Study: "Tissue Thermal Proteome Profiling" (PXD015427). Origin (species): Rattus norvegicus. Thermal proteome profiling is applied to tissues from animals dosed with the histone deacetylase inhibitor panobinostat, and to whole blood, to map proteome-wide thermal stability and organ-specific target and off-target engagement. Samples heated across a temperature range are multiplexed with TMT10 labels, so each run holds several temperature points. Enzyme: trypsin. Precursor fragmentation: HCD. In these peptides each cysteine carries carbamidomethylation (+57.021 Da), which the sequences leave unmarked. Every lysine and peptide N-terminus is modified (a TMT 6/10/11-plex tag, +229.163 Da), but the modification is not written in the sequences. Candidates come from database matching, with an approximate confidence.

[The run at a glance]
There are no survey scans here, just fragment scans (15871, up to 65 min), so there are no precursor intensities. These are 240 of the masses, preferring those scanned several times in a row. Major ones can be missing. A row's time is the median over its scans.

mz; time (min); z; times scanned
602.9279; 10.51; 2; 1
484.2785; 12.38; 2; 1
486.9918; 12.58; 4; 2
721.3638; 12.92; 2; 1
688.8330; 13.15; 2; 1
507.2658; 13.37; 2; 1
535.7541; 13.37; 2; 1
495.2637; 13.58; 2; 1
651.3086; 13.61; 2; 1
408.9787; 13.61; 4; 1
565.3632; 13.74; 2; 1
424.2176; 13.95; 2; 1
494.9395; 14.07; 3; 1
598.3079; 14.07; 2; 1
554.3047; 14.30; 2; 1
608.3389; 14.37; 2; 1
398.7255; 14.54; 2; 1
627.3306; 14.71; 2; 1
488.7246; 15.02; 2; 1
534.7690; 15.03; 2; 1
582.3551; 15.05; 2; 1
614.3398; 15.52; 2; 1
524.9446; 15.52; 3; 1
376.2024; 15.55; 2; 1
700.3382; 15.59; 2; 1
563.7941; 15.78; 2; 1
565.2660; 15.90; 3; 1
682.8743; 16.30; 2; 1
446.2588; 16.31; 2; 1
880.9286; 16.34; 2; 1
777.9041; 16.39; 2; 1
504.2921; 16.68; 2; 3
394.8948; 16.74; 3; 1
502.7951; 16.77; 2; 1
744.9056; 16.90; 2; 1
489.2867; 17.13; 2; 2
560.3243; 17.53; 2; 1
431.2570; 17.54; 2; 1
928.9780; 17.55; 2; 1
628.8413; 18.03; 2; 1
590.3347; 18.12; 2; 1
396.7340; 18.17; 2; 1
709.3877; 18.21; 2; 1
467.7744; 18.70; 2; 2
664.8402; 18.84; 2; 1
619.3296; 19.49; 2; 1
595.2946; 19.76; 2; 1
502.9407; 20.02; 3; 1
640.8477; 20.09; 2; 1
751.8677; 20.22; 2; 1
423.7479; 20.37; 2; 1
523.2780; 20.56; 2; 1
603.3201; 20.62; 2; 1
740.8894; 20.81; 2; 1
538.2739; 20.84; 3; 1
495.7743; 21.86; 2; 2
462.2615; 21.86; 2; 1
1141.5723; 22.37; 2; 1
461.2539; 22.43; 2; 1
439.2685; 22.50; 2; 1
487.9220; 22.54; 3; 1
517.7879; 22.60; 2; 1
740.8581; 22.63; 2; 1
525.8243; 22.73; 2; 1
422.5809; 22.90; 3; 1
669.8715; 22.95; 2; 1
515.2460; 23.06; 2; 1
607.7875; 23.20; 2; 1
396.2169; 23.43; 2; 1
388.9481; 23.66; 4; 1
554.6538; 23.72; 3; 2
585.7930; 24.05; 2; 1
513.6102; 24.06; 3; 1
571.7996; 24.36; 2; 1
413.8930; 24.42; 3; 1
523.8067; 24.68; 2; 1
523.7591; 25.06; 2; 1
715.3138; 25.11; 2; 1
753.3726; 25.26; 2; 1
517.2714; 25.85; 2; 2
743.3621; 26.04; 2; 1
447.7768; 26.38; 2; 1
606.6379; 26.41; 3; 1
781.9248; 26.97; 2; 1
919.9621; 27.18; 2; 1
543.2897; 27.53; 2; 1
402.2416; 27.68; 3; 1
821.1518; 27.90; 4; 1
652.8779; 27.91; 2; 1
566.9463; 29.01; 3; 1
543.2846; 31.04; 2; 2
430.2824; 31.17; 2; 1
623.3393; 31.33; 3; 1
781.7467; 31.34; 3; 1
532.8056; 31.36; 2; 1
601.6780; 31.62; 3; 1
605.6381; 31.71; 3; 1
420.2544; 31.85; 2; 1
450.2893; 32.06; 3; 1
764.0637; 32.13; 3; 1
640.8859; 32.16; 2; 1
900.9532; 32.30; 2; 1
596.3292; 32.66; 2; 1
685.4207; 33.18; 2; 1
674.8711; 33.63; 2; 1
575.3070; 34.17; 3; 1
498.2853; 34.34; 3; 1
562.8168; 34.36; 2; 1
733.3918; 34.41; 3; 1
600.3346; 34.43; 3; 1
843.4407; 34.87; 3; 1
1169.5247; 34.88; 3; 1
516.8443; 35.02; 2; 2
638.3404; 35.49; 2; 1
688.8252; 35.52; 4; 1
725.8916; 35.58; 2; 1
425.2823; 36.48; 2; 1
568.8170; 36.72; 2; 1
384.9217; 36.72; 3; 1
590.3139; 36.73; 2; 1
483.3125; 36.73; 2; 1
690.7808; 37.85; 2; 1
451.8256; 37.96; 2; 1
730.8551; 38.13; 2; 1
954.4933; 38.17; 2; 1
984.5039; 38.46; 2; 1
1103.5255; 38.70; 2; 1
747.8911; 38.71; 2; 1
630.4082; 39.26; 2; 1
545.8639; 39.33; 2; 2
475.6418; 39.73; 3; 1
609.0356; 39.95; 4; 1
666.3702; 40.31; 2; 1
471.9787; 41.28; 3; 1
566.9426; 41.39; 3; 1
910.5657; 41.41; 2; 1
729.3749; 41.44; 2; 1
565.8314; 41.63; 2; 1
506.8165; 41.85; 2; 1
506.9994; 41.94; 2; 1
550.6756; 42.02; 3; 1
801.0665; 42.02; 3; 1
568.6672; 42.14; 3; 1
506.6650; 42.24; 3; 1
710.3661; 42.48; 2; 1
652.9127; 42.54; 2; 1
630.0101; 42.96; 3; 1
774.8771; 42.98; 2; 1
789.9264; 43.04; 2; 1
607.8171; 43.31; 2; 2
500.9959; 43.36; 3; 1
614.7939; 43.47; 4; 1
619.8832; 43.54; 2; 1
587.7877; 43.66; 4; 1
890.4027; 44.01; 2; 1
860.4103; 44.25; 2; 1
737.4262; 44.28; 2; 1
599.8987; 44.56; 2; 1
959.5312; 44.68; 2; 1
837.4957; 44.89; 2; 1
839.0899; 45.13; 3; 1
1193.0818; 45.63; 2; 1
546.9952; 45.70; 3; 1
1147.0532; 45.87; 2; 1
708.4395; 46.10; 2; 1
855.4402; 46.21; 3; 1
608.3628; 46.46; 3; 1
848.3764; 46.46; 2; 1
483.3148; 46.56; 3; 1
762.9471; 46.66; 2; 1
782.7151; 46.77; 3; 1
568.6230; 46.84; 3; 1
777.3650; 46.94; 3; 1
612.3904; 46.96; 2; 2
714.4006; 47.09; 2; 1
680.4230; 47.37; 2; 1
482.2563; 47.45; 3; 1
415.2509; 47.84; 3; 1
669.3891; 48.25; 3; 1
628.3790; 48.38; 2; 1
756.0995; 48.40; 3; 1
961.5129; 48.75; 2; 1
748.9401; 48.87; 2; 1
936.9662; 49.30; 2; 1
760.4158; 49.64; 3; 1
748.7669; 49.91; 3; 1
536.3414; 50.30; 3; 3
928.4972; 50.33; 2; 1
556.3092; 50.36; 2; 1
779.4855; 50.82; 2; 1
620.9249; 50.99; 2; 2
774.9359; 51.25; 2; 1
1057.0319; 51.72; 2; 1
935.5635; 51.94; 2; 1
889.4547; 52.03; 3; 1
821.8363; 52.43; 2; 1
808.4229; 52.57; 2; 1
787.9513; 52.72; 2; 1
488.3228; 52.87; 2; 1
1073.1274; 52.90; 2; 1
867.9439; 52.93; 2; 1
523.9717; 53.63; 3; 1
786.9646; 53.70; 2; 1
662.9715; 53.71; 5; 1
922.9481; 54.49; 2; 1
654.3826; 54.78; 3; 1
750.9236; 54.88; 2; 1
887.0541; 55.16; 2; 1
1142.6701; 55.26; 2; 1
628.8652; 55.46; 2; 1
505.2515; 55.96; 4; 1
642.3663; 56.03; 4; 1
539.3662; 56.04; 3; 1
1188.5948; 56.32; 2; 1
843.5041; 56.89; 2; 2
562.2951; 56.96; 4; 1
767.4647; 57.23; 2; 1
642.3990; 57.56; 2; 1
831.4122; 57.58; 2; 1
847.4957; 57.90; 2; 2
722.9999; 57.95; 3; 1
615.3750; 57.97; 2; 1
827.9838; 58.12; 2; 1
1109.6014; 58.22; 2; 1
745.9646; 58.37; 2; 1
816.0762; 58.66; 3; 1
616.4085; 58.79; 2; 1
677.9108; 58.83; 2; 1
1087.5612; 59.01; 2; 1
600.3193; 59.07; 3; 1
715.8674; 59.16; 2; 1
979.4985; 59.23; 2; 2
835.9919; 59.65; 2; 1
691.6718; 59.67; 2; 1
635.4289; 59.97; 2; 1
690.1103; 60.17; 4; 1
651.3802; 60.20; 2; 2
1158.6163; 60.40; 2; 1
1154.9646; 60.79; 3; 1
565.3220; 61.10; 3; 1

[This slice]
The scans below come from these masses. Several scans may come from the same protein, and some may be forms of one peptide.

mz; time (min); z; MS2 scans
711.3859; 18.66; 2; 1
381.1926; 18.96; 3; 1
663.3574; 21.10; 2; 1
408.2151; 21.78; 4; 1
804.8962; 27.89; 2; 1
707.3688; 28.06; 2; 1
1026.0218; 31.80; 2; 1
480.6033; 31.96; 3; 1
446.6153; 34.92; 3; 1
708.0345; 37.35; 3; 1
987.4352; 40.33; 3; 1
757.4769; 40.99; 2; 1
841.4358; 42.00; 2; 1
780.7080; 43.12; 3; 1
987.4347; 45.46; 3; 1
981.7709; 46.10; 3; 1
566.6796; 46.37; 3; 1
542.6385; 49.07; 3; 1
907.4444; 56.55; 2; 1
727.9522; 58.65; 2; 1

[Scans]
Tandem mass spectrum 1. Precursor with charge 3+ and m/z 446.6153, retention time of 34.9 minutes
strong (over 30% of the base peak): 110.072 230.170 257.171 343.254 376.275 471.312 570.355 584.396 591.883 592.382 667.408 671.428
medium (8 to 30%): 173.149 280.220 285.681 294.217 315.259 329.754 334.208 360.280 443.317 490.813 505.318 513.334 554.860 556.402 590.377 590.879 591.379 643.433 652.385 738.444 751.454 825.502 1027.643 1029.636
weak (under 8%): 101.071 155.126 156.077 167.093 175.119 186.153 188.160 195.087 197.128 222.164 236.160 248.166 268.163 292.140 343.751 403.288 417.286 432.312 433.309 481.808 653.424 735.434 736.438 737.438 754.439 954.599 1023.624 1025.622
Peak identities:
* 376.28 = y_1 +K
* 513.33 = y_2 +H
* 257.17 = y_2²⁺
* 570.36 = y_3 +G
* 285.68 = y_3²⁺
* 667.41 = y_4 +P
* 334.21 = y_4²⁺
* 754.44 = y_5 +S
* 343.25 = b_1 +L
* 471.31 = b_2 +Q
* 584.40 = b_3 +L
* 671.43 = b_4 +S
* 825.50 = b_6 +PG
* 653.42 = b_4-H2O
* 751.45 = b_5-NH3
* 315.26 = a_1
* 443.32 = a_2
* 556.40 = a_3
* 643.43 = a_4
* 167.09 = GH-CO internal
* 195.09 = GH internal
* 292.14 = PGH internal
* 101.07 = Q immonium
* 110.07 = H immonium
* 230.17 = intact tag
Best hit: LQLSPGHK (near certain, 99%)

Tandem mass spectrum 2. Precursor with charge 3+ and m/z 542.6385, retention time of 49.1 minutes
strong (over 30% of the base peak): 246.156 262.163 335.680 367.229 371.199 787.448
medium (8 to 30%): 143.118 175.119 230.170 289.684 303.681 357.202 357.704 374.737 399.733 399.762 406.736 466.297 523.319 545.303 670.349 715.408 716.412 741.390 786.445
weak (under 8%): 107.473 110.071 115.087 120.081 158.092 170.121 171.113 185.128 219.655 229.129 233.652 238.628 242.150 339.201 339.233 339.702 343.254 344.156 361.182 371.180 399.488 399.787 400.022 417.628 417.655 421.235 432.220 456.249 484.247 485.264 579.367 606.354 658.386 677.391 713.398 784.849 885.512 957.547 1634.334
Peak identities:
* 175.12 = y_1 +R
* 246.16 = y_2 +A
* 361.18 = y_3 +D
* 432.22 = y_4 +A
* 545.30 = y_5 +L
* 658.39 = y_6 +L
* 715.41 = y_7 +G
* 786.45 = y_8 +A
* 885.51 = y_9 +V
* 367.23 = b_1 +H
* 466.30 = b_2 +V
* 233.65 = b_2²⁺
* 523.32 = b_3 +G
* 262.16 = b_3²⁺
* 670.35 = b_4 +M(+15.99)
* 335.68 = b_4²⁺
* 741.39 = b_5 +A
* 371.20 = b_5²⁺
* 456.25 = b_7²⁺ +VA
* 158.09 = y_1-NH3
* 229.13 = y_2-NH3
* 344.16 = y_3-NH3
* 606.35 = b_4-CH4SO
* 677.39 = b_5-CH4SO
* 339.23 = a_1
* 713.40 = a_5
* 143.12 = AV-CO internal
* 171.11 = AV internal
* 185.13 = LA internal
* 242.15 = AVA internal
* 110.07 = H immonium
* 230.17 = intact tag
Best hit: HVGM(+15.99)AVAGLLADAR (near certain, 99%)

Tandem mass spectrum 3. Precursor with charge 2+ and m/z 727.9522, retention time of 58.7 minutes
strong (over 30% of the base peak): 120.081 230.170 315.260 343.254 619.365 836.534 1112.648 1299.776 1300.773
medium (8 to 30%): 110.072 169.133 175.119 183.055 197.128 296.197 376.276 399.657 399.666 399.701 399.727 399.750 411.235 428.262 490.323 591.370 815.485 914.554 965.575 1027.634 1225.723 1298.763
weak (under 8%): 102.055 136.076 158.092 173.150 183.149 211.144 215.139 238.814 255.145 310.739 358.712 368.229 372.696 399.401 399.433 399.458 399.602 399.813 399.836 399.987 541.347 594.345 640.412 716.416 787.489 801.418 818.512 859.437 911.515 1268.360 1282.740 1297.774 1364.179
Peak identities:
* 175.12 = y_1 +R
* 428.26 = y_4 +PVG
* 541.35 = y_5 +I
* 640.41 = y_6 +V
* 836.53 = y_8 +PV
* 965.58 = y_9 +E
* 1112.65 = y_10 +F
* 343.25 = b_1 +L
* 490.32 = b_2 +F
* 619.37 = b_3 +E
* 716.42 = b_4 +P
* 815.49 = b_5 +V
* 914.55 = b_6 +V
* 1027.63 = b_7 +I
* 158.09 = y_1-NH3
* 411.24 = y_4-NH3
* 315.26 = a_1
* 591.37 = a_3
* 787.49 = a_5
* 169.13 = PV-CO internal
* 183.15 = IP-CO internal
* 197.13 = PV internal
* 211.14 = IP internal
* 296.20 = PVV internal
* 102.06 = E immonium
* 120.08 = F immonium
* 230.17 = intact tag
Best hit: LFEPVVIPVGR (near certain, 99%)

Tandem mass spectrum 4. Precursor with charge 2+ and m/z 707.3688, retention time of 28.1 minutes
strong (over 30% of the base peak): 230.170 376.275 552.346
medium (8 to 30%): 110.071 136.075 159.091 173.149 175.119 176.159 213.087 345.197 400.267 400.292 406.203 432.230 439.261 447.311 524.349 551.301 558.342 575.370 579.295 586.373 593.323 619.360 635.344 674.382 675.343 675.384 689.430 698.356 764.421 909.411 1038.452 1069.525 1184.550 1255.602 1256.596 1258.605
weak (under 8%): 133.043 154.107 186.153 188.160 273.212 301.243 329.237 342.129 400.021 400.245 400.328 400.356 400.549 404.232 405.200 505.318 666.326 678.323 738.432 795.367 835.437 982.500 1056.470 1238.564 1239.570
Peak identities:
* 376.28 = y_1 +K
* 505.32 = y_2 +E
* 619.36 = y_3 +N
* 835.44 = y_5 +SE
* 982.50 = y_6 +F
* 1069.53 = y_7 +S
* 345.20 = b_1 +D
* 432.23 = b_2 +S
* 579.30 = b_3 +F
* 666.33 = b_4 +S
* 795.37 = b_5 +E
* 909.41 = b_6 +N
* 1038.45 = b_7 +E
* 404.23 = a_2
* 551.30 = a_3
* 698.36 = parent-H2O²⁺
* 230.17 = intact tag
Best hit: DSFSENEK (near certain, 99%)

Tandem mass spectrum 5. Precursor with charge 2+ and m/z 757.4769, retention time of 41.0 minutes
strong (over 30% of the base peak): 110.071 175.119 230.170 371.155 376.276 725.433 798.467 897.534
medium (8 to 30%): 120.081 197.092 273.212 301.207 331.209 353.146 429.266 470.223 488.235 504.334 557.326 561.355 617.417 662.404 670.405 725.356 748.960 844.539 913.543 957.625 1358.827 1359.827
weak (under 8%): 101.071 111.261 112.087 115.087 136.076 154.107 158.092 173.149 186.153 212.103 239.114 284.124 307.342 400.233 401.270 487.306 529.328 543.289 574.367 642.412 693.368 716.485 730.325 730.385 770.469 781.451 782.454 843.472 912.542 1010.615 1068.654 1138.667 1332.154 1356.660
Peak identities:
* 376.28 = y_1 +K
* 504.33 = y_2 +Q
* 617.42 = y_3 +L
* 716.49 = y_4 +V
* 844.54 = y_5 +Q
* 957.63 = y_6 +I
* 301.21 = b_1 +A
* 429.27 = b_2 +Q
* 557.33 = b_3 +Q
* 670.41 = b_4 +I
* 798.47 = b_5 +Q
* 897.53 = b_6 +V
* 1010.62 = b_7 +L
* 1138.67 = b_8 +Q
* 487.31 = y_2-NH3
* 1068.65 = y_7-NH3
* 781.45 = b_5-NH3
* 273.21 = a_1
* 401.27 = a_2
* 529.33 = a_3
* 642.41 = a_4
* 770.47 = a_5
* 748.96 = parent-NH3²⁺
* 101.07 = Q immonium
* 230.17 = intact tag
* 782.45 = b_5-NH3 M+1
Best hit: AQQIQVLQK (near certain, 99%)

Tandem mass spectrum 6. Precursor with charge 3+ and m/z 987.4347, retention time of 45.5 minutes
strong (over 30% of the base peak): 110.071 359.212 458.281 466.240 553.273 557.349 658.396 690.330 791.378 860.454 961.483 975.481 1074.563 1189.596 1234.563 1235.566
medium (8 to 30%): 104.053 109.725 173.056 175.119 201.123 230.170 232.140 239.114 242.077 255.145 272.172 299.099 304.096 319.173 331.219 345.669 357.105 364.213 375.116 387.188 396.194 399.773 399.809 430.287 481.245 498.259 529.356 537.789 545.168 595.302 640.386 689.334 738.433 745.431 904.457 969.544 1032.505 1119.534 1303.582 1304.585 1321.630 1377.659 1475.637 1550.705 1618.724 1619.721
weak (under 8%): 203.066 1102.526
Peak identities:
* 175.12 = y_1 +R
* 232.14 = y_2 +G
* 319.17 = y_3 +S
* 466.24 = y_4 +F
* 553.27 = y_5 +S
* 690.33 = y_6 +H
* 345.67 = y_6²⁺
* 791.38 = y_7 +T
* 396.19 = y_7²⁺
* 904.46 = y_8 +L
* 961.48 = y_9 +G
* 481.25 = y_9²⁺
* 1074.56 = y_10 +L
* 537.79 = y_10²⁺
* 1189.60 = y_11 +D
* 595.30 = y_11²⁺
* 359.21 = b_1 +E
* 458.28 = b_2 +V
* 557.35 = b_3 +V
* 658.40 = b_4 +T
* 745.43 = b_5 +S
* 860.45 = b_6 +D
* 975.48 = b_7 +D
* 1032.51 = b_8 +G
* 1119.53 = b_9 +S
* 1234.56 = b_10 +D
* 387.19 = y_7-H2O²⁺
* 640.39 = b_4-H2O
* 331.22 = a_1
* 430.29 = a_2
* 529.36 = a_3
* 173.06 = DG internal
* 201.12 = VT internal
* 203.07 = SD internal
* 239.11 = TH internal
* 375.12 = SDDG internal
* 104.05 = M immonium
* 110.07 = H immonium
* 230.17 = intact tag
* 1235.57 = b_10 M+1
Best hit: EVVTSDDGSDCGDGM(+15.99)DLGLTHSFSGR isolated at M+1 (near certain, 99%)

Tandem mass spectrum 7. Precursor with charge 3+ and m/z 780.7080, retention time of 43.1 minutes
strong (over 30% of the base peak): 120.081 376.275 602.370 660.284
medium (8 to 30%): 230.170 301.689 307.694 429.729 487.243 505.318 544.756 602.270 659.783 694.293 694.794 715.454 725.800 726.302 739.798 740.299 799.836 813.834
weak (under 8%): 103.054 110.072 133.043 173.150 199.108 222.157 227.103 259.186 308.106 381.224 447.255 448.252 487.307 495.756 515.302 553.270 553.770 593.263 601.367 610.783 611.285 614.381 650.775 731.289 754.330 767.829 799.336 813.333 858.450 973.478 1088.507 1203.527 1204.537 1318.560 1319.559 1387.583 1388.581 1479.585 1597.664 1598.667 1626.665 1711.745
Peak identities:
* 376.28 = y_1 +K
* 505.32 = y_2 +E
* 602.37 = y_3 +P
* 301.69 = y_3²⁺
* 715.45 = y_4 +I
* 614.38 = b_3 +LRD
* 307.69 = b_3²⁺
* 858.45 = b_5 +ED
* 429.73 = b_5²⁺
* 973.48 = b_6 +D
* 487.24 = b_6²⁺
* 1088.51 = b_7 +D
* 544.76 = b_7²⁺
* 1203.53 = b_8 +D
* 602.27 = b_8²⁺
* 1318.56 = b_9 +D
* 659.78 = b_9²⁺
* 739.80 = b_10²⁺ +C
* 813.33 = b_11²⁺ +F
* 487.31 = y_2-H2O
* 593.26 = b_8-H2O²⁺
* 650.78 = b_9-H2O²⁺
* 731.29 = b_10-NH3²⁺
* 199.11 = PE-CO internal
* 227.10 = PE internal
* 308.11 = CF internal
* 120.08 = F immonium
* 133.04 = C(cam) immonium
* 230.17 = intact tag
* 660.28 = b_9²⁺ M+1
* 740.30 = b_10²⁺ M+1
* 1204.54 = b_8 M+1
* 1319.56 = b_9 M+1
Best hit: LRDEDDDDDCFIPEK (near certain, 99%)

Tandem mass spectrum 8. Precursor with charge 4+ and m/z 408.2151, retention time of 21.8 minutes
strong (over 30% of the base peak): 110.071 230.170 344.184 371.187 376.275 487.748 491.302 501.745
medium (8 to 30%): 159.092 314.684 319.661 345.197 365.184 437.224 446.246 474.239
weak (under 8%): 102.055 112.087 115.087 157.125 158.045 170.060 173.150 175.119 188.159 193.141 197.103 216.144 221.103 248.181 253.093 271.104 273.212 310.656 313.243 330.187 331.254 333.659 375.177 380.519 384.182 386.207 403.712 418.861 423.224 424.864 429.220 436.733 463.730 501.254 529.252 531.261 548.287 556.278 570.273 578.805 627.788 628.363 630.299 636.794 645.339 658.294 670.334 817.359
Peak identities:
* 376.28 = y_1 +K
* 491.30 = y_2 +D
* 628.36 = y_3 +H
* 314.68 = y_3²⁺
* 578.81 = y_7²⁺
* 386.21 = y_7³⁺
* 429.22 = y_8³⁺ +E
* 345.20 = b_1 +D
* 474.24 = b_2 +E
* 531.26 = b_3 +G
* 344.18 = b_4²⁺ +R
* 437.22 = b_5²⁺ +W
* 501.75 = b_6²⁺ +E
* 570.27 = b_7²⁺ +H
* 380.52 = b_7³⁺
* 627.79 = b_8²⁺ +D
* 418.86 = b_8³⁺
* 463.73 = y_5-NH3²⁺
* 670.33 = b_4-NH3
* 446.25 = a_2
* 403.71 = parent-H2O⁴⁺
* 253.09 = HD internal
* 529.25 = EGRW internal
* 102.06 = E immonium
* 110.07 = H immonium
* 112.09 = R-NH3 immonium
* 159.09 = W immonium
* 230.17 = intact tag
Best hit: DEGRWEHDK (near certain, 99%)

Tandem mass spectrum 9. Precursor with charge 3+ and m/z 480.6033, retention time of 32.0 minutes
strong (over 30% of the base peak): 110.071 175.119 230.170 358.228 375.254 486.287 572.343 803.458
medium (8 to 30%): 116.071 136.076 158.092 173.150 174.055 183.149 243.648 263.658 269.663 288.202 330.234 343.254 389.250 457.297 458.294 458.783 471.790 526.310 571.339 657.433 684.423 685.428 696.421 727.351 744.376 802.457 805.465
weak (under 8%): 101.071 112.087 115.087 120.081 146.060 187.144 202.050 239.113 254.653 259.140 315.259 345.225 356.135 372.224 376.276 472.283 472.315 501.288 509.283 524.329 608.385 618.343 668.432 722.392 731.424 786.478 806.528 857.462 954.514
Peak identities:
* 175.12 = y_1 +R
* 288.20 = y_2 +L
* 389.25 = y_3 +T
* 526.31 = y_4 +H
* 263.66 = y_4²⁺
* 744.38 = y_5 +W(+31.99)
* 857.46 = y_6 +I
* 954.51 = y_7 +P
* 358.23 = b_1 +Q
* 486.29 = b_2 +Q
* 696.42 = b_4 +PI
* 158.09 = y_1-NH3
* 372.22 = y_3-NH3
* 509.28 = y_4-NH3
* 254.65 = y_4-H2O²⁺
* 727.35 = y_5-NH3
* 330.23 = a_1
* 458.29 = a_2
* 668.43 = a_4
* 239.11 = HT internal
* 356.14 = W(+31.99)H internal
* 101.07 = Q immonium
* 110.07 = H immonium
* 112.09 = R-NH3 immonium
* 230.17 = intact tag
Best hit: QQPIW(+31.99)HTLR (very likely, 90%)

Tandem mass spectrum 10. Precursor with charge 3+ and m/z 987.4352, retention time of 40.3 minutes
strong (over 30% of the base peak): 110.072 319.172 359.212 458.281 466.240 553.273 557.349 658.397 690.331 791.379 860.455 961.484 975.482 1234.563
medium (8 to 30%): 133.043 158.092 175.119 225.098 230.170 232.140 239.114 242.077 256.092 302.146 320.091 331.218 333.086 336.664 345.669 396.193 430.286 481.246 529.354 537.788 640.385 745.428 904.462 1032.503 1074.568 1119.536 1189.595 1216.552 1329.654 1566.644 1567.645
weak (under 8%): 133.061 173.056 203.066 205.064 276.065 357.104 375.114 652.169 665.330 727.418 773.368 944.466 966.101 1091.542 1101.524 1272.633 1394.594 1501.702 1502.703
Peak identities:
* 175.12 = y_1 +R
* 232.14 = y_2 +G
* 319.17 = y_3 +S
* 466.24 = y_4 +F
* 553.27 = y_5 +S
* 690.33 = y_6 +H
* 345.67 = y_6²⁺
* 791.38 = y_7 +T
* 396.19 = y_7²⁺
* 904.46 = y_8 +L
* 961.48 = y_9 +G
* 481.25 = y_9²⁺
* 1074.57 = y_10 +L
* 537.79 = y_10²⁺
* 1189.60 = y_11 +D
* 359.21 = b_1 +E
* 458.28 = b_2 +V
* 557.35 = b_3 +V
* 658.40 = b_4 +T
* 745.43 = b_5 +S
* 860.46 = b_6 +D
* 975.48 = b_7 +D
* 1032.50 = b_8 +G
* 1119.54 = b_9 +S
* 1234.56 = b_10 +D
* 1394.59 = b_11 +C
* 1566.64 = b_13 +GD
* 158.09 = y_1-NH3
* 302.15 = y_3-NH3
* 336.66 = y_6-H2O²⁺
* 773.37 = y_7-H2O
* 944.47 = y_9-NH3
* 1272.63 = y_12-CH4SO
* 1329.65 = y_13-CH4SO
* 1501.70 = y_15-CH4SO
* 640.39 = b_4-H2O
* 727.42 = b_5-H2O
* 1101.52 = b_9-H2O
* 1216.55 = b_10-H2O
* 331.22 = a_1
* 430.29 = a_2
* 529.35 = a_3
* 1091.54 = a_9
* 173.06 = DG internal
* 203.07 = SD internal
* 205.06 = GM(+15.99) internal
* 225.10 = HS internal
* 239.11 = TH internal
* 276.07 = DC internal
* 320.09 = DGM(+15.99) internal
* 333.09 = DCG internal
* 375.11 = SDDG internal
* 110.07 = H immonium
* 133.04 = C(cam) immonium
* 230.17 = intact tag
* 1502.70 = y_15-CH4SO M+1
* 1567.65 = b_13 M+1
Best hit: EVVTSDDGSDCGDGM(+15.99)DLGLTHSFSGR isolated at M+1 (near certain, 99%)

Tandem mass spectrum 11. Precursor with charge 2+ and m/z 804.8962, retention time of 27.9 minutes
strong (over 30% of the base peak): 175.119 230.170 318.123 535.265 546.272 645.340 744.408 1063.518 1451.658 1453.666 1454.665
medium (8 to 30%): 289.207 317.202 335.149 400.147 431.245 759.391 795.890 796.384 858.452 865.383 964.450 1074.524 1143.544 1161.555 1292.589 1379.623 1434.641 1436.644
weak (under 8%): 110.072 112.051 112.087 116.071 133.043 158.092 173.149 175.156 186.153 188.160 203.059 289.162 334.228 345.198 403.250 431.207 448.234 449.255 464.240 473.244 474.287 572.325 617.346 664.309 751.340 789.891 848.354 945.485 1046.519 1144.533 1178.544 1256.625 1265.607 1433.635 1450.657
Peak identities:
* 175.12 = y_1 +R
* 335.15 = y_2 +C
* 448.23 = y_3 +I
* 535.27 = y_4 +S
* 664.31 = y_5 +E
* 751.34 = y_6 +S
* 865.38 = y_7 +N
* 964.45 = y_8 +V
* 1063.52 = y_9 +V
* 1178.54 = y_10 +D
* 1292.59 = y_11 +N
* 317.20 = b_1 +S
* 431.25 = b_2 +N
* 546.27 = b_3 +D
* 645.34 = b_4 +V
* 744.41 = b_5 +V
* 858.45 = b_6 +N
* 945.49 = b_7 +S
* 1074.52 = b_8 +E
* 1161.56 = b_9 +S
* 158.09 = y_1-NH3
* 318.12 = y_2-NH3
* 431.21 = y_3-NH3
* 848.35 = y_7-NH3
* 1143.54 = b_9-H2O
* 1144.53 = b_9-NH3
* 1256.63 = b_10-H2O
* 289.21 = a_1
* 403.25 = a_2
* 617.35 = a_4
* 795.89 = parent-H2O²⁺
* 796.38 = parent-NH3²⁺
* 112.09 = R-NH3 immonium
* 133.04 = C(cam) immonium
* 230.17 = intact tag
Best hit: SNDVVNSESICR (near certain, 99%)

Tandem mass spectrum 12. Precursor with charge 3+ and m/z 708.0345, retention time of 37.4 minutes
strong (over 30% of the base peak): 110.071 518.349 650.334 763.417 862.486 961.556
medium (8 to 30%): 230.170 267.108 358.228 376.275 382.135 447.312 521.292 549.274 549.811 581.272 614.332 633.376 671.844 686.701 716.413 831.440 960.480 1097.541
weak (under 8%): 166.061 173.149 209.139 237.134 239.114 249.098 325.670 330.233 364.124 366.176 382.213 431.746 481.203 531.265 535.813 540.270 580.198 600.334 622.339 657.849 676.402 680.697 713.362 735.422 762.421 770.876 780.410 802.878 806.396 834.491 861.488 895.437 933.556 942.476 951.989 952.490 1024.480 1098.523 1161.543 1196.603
Peak identities:
* 376.28 = y_1 +K
* 447.31 = y_2 +A
* 518.35 = y_3 +A
* 633.38 = y_4 +D
* 780.41 = y_5 +M(+15.99)
* 895.44 = y_6 +D
* 1024.48 = y_7 +E
* 1161.54 = y_8 +H
* 581.27 = y_8²⁺
* 358.23 = b_1 +Q
* 521.29 = b_2 +Y
* 650.33 = b_3 +E
* 763.42 = b_4 +L
* 862.49 = b_5 +V
* 961.56 = b_6 +V
* 549.81 = b_7²⁺ +H
* 614.33 = b_8²⁺ +E
* 671.84 = b_9²⁺ +D
* 802.88 = b_11²⁺ +M(+15.99)D
* 716.41 = y_5-CH4SO
* 831.44 = y_6-CH4SO
* 960.48 = y_7-CH4SO
* 1097.54 = y_8-CH4SO
* 549.27 = y_8-CH4SO²⁺
* 1196.60 = y_9-CH4SO
* 330.23 = a_1
* 622.34 = a_3
* 735.42 = a_4
* 834.49 = a_5
* 933.56 = a_6
* 686.70 = parent-CH4SO³⁺
* 209.14 = VH-CO internal
* 237.13 = VH internal
* 239.11 = HE-CO internal
* 249.10 = HE-H2O internal
* 267.11 = HE internal
* 364.12 = HED-H2O internal
* 366.18 = VHE internal
* 382.14 = HED internal
* 481.20 = VHED internal
* 110.07 = H immonium
* 230.17 = intact tag
Best hit: QYELVVHEDM(+15.99)DAAK (likely, 75%); something unlisted (long shot, 25%)

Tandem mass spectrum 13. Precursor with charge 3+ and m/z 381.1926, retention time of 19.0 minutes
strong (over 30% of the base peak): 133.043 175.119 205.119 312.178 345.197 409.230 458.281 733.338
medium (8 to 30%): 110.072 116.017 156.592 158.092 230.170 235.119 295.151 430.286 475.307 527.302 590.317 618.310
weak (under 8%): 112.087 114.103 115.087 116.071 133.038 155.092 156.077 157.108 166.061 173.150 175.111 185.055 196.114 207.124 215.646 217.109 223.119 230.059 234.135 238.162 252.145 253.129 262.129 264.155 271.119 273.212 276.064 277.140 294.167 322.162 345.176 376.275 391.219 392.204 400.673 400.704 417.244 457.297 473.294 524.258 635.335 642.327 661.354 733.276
Peak identities:
* 175.12 = y_1 +R
* 312.18 = y_2 +H
* 156.59 = y_2²⁺
* 409.23 = y_3 +P
* 205.12 = y_3²⁺
* 524.26 = y_4 +D
* 345.20 = b_1 +D
* 458.28 = b_2 +L
* 618.31 = b_3 +C
* 733.34 = b_4 +D
* 157.11 = y_1-H2O
* 158.09 = y_1-NH3
* 294.17 = y_2-H2O
* 295.15 = y_2-NH3
* 391.22 = y_3-H2O
* 392.20 = y_3-NH3
* 430.29 = a_2
* 590.32 = a_3
* 207.12 = PH-CO internal
* 235.12 = PH internal
* 276.06 = CD internal
* 110.07 = H immonium
* 112.09 = R-NH3 immonium
* 133.04 = C(cam) immonium
* 230.17 = intact tag
Best hit: DLCDPHR (near certain, 99%)

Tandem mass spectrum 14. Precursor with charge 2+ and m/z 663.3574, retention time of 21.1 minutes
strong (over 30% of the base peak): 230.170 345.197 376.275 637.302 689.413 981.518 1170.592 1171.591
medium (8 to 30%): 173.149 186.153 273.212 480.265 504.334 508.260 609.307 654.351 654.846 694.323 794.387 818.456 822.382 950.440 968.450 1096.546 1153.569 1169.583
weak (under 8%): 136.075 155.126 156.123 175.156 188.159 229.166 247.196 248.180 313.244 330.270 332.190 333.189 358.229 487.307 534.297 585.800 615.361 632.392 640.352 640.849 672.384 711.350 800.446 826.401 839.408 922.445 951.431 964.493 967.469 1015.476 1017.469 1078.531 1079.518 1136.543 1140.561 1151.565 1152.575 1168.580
Peak identities:
* 376.28 = y_1 +K
* 504.33 = y_2 +Q
* 632.39 = y_3 +Q
* 689.41 = y_4 +G
* 818.46 = y_5 +E
* 981.52 = y_6 +Y
* 345.20 = b_1 +D
* 508.26 = b_2 +Y
* 637.30 = b_3 +E
* 694.32 = b_4 +G
* 822.38 = b_5 +Q
* 950.44 = b_6 +Q
* 487.31 = y_2-NH3
* 615.36 = y_3-NH3
* 672.38 = y_4-NH3
* 800.45 = y_5-H2O
* 964.49 = y_6-NH3
* 480.27 = a_2
* 609.31 = a_3
* 794.39 = a_5
* 922.45 = a_6
* 654.35 = parent-H2O²⁺
* 654.85 = parent-NH3²⁺
* 136.08 = Y immonium
* 230.17 = intact tag
Best hit: DYEGQQK (near certain, 99%)

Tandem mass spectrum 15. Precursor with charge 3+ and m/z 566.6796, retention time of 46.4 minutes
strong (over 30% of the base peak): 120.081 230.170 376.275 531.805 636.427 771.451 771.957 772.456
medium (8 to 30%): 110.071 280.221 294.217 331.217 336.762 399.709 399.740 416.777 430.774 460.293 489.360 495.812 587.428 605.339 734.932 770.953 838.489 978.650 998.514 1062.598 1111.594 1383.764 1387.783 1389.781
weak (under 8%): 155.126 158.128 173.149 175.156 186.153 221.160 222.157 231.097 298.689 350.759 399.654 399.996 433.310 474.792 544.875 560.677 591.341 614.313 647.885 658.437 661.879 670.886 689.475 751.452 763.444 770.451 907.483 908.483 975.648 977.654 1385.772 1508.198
Peak identities:
* 376.28 = y_1 +K
* 489.36 = y_2 +L
* 636.43 = y_3 +F
* 751.45 = y_4 +D
* 838.49 = y_5 +S
* 998.51 = y_6 +C
* 1111.59 = y_7 +L
* 587.43 = b_1 +K
* 294.22 = b_1²⁺
* 350.76 = b_2²⁺ +L
* 430.77 = b_3²⁺ +C
* 1062.60 = b_5 +SD
* 531.81 = b_5²⁺
* 605.34 = b_6²⁺ +F
* 661.88 = b_7²⁺ +L
* 560.68 = parent-H2O³⁺
* 120.08 = F immonium
* 230.17 = intact tag
Best hit: KLCSDFLK (near certain, 99%)

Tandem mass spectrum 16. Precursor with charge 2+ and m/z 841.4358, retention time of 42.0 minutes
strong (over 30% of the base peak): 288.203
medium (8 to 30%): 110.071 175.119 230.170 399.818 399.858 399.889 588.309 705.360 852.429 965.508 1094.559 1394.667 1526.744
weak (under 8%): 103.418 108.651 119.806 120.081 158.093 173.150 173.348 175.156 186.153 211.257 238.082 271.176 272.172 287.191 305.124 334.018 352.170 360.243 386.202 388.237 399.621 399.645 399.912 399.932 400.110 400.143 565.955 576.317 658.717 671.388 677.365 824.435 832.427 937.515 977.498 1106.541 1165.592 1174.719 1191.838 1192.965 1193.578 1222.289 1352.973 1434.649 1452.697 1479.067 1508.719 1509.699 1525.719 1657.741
Peak identities:
* 175.12 = y_1 +R
* 288.20 = y_2 +I
* 588.31 = y_6
* 977.50 = y_9 +FIE
* 1106.54 = y_10 +E
* 1193.58 = y_11 +S
* 287.19 = b_1 +G
* 388.24 = b_2 +T
* 576.32 = b_4 +TS
* 705.36 = b_5 +E
* 852.43 = b_6 +F
* 965.51 = b_7 +I
* 1094.56 = b_8 +E
* 1165.59 = b_9 +A
* 1394.67 = b_12 +GGD
* 158.09 = y_1-NH3
* 271.18 = y_2-NH3
* 386.20 = y_3-NH3
* 360.24 = a_2
* 677.37 = a_5
* 824.44 = a_6
* 937.52 = a_7
* 832.43 = parent-H2O²⁺
* 120.08 = F immonium
* 230.17 = intact tag
Best hit: GTTSEFIEAGGDIR (near certain, 99%)

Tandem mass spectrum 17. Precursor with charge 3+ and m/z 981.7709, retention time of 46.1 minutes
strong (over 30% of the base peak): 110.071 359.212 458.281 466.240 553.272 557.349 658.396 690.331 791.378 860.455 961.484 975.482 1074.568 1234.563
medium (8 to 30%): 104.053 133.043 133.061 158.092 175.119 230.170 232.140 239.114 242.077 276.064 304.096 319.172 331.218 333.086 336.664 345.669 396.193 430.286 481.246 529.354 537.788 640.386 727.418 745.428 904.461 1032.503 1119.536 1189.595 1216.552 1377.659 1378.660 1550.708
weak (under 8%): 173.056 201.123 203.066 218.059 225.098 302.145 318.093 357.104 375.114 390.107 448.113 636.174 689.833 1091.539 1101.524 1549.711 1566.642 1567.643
Peak identities:
* 175.12 = y_1 +R
* 232.14 = y_2 +G
* 319.17 = y_3 +S
* 466.24 = y_4 +F
* 553.27 = y_5 +S
* 690.33 = y_6 +H
* 345.67 = y_6²⁺
* 791.38 = y_7 +T
* 396.19 = y_7²⁺
* 904.46 = y_8 +L
* 961.48 = y_9 +G
* 481.25 = y_9²⁺
* 1074.57 = y_10 +L
* 537.79 = y_10²⁺
* 1189.60 = y_11 +D
* 1377.66 = y_13 +GM
* 1549.71 = y_15 +GD
* 359.21 = b_1 +E
* 458.28 = b_2 +V
* 557.35 = b_3 +V
* 658.40 = b_4 +T
* 745.43 = b_5 +S
* 860.46 = b_6 +D
* 975.48 = b_7 +D
* 1032.50 = b_8 +G
* 1119.54 = b_9 +S
* 1234.56 = b_10 +D
* 1566.64 = b_13 +CGD
* 158.09 = y_1-NH3
* 302.15 = y_3-NH3
* 336.66 = y_6-H2O²⁺
* 640.39 = b_4-H2O
* 727.42 = b_5-H2O
* 1101.52 = b_9-H2O
* 1216.55 = b_10-H2O
* 331.22 = a_1
* 430.29 = a_2
* 529.35 = a_3
* 1091.54 = a_9
* 173.06 = DG internal
* 201.12 = VT internal
* 203.07 = SD internal
* 218.06 = CG internal
* 225.10 = HS internal
* 239.11 = TH internal
* 276.06 = DC internal
* 304.10 = DGM internal
* 318.09 = SDD internal
* 333.09 = DCG internal
* 375.11 = SDDG internal
* 390.11 = CGDG internal
* 448.11 = DCGD internal
* 104.05 = M immonium
* 110.07 = H immonium
* 133.04 = C(cam) immonium
* 230.17 = intact tag
* 1378.66 = y_13 M+1
* 1550.71 = y_15 M+1
* 1567.64 = b_13 M+1
Best hit: EVVTSDDGSDCGDGMDLGLTHSFSGR (near certain, 99%)

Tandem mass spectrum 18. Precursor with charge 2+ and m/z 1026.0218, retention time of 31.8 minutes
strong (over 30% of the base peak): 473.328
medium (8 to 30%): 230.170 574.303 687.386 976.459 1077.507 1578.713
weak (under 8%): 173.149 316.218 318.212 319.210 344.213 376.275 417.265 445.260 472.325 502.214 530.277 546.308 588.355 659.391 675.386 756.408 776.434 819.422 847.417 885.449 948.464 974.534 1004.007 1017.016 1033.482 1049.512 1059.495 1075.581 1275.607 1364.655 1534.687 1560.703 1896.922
Peak identities:
* 376.28 = y_1 +K
* 473.33 = y_2 +P
* 588.36 = y_3 +D
* 675.39 = y_4 +S
* 776.43 = y_5 +T
* 974.53 = y_7 +PT
* 1075.58 = y_8 +T
* 1364.66 = y_10 +CE
* 344.21 = b_1 +N
* 445.26 = b_2 +T
* 574.30 = b_3 +E
* 687.39 = b_4 +L
* 847.42 = b_5 +C
* 976.46 = b_6 +E
* 1077.51 = b_7 +T
* 1275.61 = b_9 +PT
* 1578.71 = b_12 +TSD
* 1059.50 = b_7-H2O
* 1560.70 = b_12-H2O
* 316.22 = a_1
* 417.27 = a_2
* 546.31 = a_3
* 659.39 = a_4
* 819.42 = a_5
* 948.46 = a_6
* 1049.51 = a_7
* 1017.02 = parent-H2O²⁺
* 502.21 = PTTSD internal
* 230.17 = intact tag
Best hit: NTELCETPTTSDPK (near certain, 99%)

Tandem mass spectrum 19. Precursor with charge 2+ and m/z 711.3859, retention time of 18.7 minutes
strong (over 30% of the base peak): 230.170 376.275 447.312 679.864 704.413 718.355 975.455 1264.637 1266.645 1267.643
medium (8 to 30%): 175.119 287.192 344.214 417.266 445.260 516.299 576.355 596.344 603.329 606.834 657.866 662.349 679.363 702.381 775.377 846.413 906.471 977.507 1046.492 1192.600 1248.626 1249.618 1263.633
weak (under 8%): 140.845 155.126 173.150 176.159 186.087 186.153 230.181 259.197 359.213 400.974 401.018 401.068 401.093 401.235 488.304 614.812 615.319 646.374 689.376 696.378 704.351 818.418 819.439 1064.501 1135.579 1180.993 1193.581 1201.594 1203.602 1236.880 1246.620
Peak identities:
* 376.28 = y_1 +K
* 447.31 = y_2 +A
* 576.36 = y_3 +E
* 704.41 = y_5 +GA
* 819.44 = y_6 +D
* 906.47 = y_7 +S
* 977.51 = y_8 +A
* 1135.58 = y_10 +GT
* 287.19 = b_1 +G
* 344.21 = b_2 +G
* 445.26 = b_3 +T
* 516.30 = b_4 +A
* 603.33 = b_5 +S
* 718.36 = b_6 +D
* 775.38 = b_7 +G
* 846.41 = b_8 +A
* 975.46 = b_9 +E
* 1046.49 = b_10 +A
* 259.20 = a_1
* 417.27 = a_3
* 488.30 = a_4
* 818.42 = a_8
* 702.38 = parent-H2O²⁺
* 230.17 = intact tag
Best hit: GGTASDGAEAK (near certain, 99%)

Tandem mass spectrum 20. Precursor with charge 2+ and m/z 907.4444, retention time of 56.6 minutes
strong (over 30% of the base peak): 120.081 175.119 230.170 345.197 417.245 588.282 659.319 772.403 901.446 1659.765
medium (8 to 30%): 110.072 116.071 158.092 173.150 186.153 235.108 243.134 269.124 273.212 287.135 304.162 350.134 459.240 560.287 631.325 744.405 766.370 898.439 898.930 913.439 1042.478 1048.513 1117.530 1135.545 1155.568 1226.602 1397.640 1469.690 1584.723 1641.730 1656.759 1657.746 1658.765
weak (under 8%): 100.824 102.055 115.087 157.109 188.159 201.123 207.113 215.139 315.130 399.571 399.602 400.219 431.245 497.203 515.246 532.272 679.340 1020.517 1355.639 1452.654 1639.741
Peak identities:
* 175.12 = y_1 +R
* 304.16 = y_2 +E
* 417.25 = y_3 +L
* 532.27 = y_4 +D
* 679.34 = y_5 +F
* 766.37 = y_6 +S
* 913.44 = y_7 +F
* 1042.48 = y_8 +E
* 1155.57 = y_9 +I
* 1226.60 = y_10 +A
* 1355.64 = y_11 +E
* 1469.69 = y_12 +N
* 345.20 = b_1 +D
* 459.24 = b_2 +N
* 588.28 = b_3 +E
* 659.32 = b_4 +A
* 772.40 = b_5 +I
* 901.45 = b_6 +E
* 1048.51 = b_7 +F
* 1135.55 = b_8 +S
* 1397.64 = b_10 +FD
* 157.11 = y_1-H2O
* 158.09 = y_1-NH3
* 287.14 = y_2-NH3
* 400.22 = y_3-NH3
* 515.25 = y_4-NH3
* 1452.65 = y_12-NH3
* 1117.53 = b_8-H2O
* 431.25 = a_2
* 560.29 = a_3
* 631.33 = a_4
* 744.41 = a_5
* 1020.52 = a_7
* 898.44 = parent-H2O²⁺
* 898.93 = parent-NH3²⁺
* 207.11 = FS-CO internal
* 215.14 = IE-CO internal
* 235.11 = FS internal
* 243.13 = IE internal
* 315.13 = NEA internal
* 350.13 = SFD internal
* 497.20 = FSFD internal
* 102.06 = E immonium
* 120.08 = F immonium
* 230.17 = intact tag
Best hit: DNEAIEFSFDLER (near certain, 99%)

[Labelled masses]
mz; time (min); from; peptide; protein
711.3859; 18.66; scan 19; GGTASDGAEAK; Wdhd1
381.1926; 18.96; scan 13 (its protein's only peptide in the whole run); DLCDPHR; Nos3 (rests on one peptide)
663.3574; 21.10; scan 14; DYEGQQK; Fga
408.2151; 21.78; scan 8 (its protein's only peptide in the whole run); DEGRWEHDK; Casc3 (rests on one peptide)
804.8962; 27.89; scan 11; SNDVVNSESICR; Wdhd1
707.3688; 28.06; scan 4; DSFSENEK; Pre-mRNA-splicing factor CWC22 homolog (A0ABK0LKE9)
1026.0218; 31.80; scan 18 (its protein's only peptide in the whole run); NTELCETPTTSDPK; Ubxn4 (rests on one peptide)
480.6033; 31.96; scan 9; QQPIW(+31.99)HTLR; SBF1/SBF2 domain-containing protein (A6IZL7)
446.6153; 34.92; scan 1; LQLSPGHK; Ncf2
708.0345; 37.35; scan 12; QYELVVHEDM(+15.99)DAAK (uncertain); -
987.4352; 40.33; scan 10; EVVTSDDGSDCGDGM(+15.99)DLGLTHSFSGR isolated at M+1; Fga
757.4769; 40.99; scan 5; AQQIQVLQK; Fga
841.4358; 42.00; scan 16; GTTSEFIEAGGDIR; Fga
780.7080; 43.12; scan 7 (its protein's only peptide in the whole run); LRDEDDDDDCFIPEK; Smchd1 (rests on one peptide)
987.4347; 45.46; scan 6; EVVTSDDGSDCGDGM(+15.99)DLGLTHSFSGR isolated at M+1; Fga
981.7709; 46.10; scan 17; EVVTSDDGSDCGDGMDLGLTHSFSGR; Fga
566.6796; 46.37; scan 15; KLCSDFLK; SBF1/SBF2 domain-containing protein (A6IZL7)
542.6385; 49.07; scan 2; HVGM(+15.99)AVAGLLADAR; Psma3
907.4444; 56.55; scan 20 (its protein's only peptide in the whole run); DNEAIEFSFDLER; Wnk1 (rests on one peptide)
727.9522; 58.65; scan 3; LFEPVVIPVGR; Ncf2

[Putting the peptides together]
- Scans 1 and 3: 2 peptides of Neutrophil cytosol factor 2 (Ncf2, R4I3Z7). These scans cover residues 171-181 and 329-336 of its 526 residues.
- Scans 5, 6, 10, 14, 16 and 17: 4 peptides of Fibrinogen alpha chain (Fga, P06399). These scans cover residues 23-36, 150-158, 197-203 and 424-449 of its 782 residues.
- Scans 9 and 15: 2 peptides of SBF1/SBF2 domain-containing protein (6430548M08Rikl, A6IZL7). These scans cover residues 293-301 and 374-381 of its 407 residues.
- Scans 11 and 19: 2 peptides of WD repeat and HMG-box DNA-binding protein 1 (Wdhd1, D3ZN63). These scans cover residues 180-191 and 1061-1071 of its 1119 residues.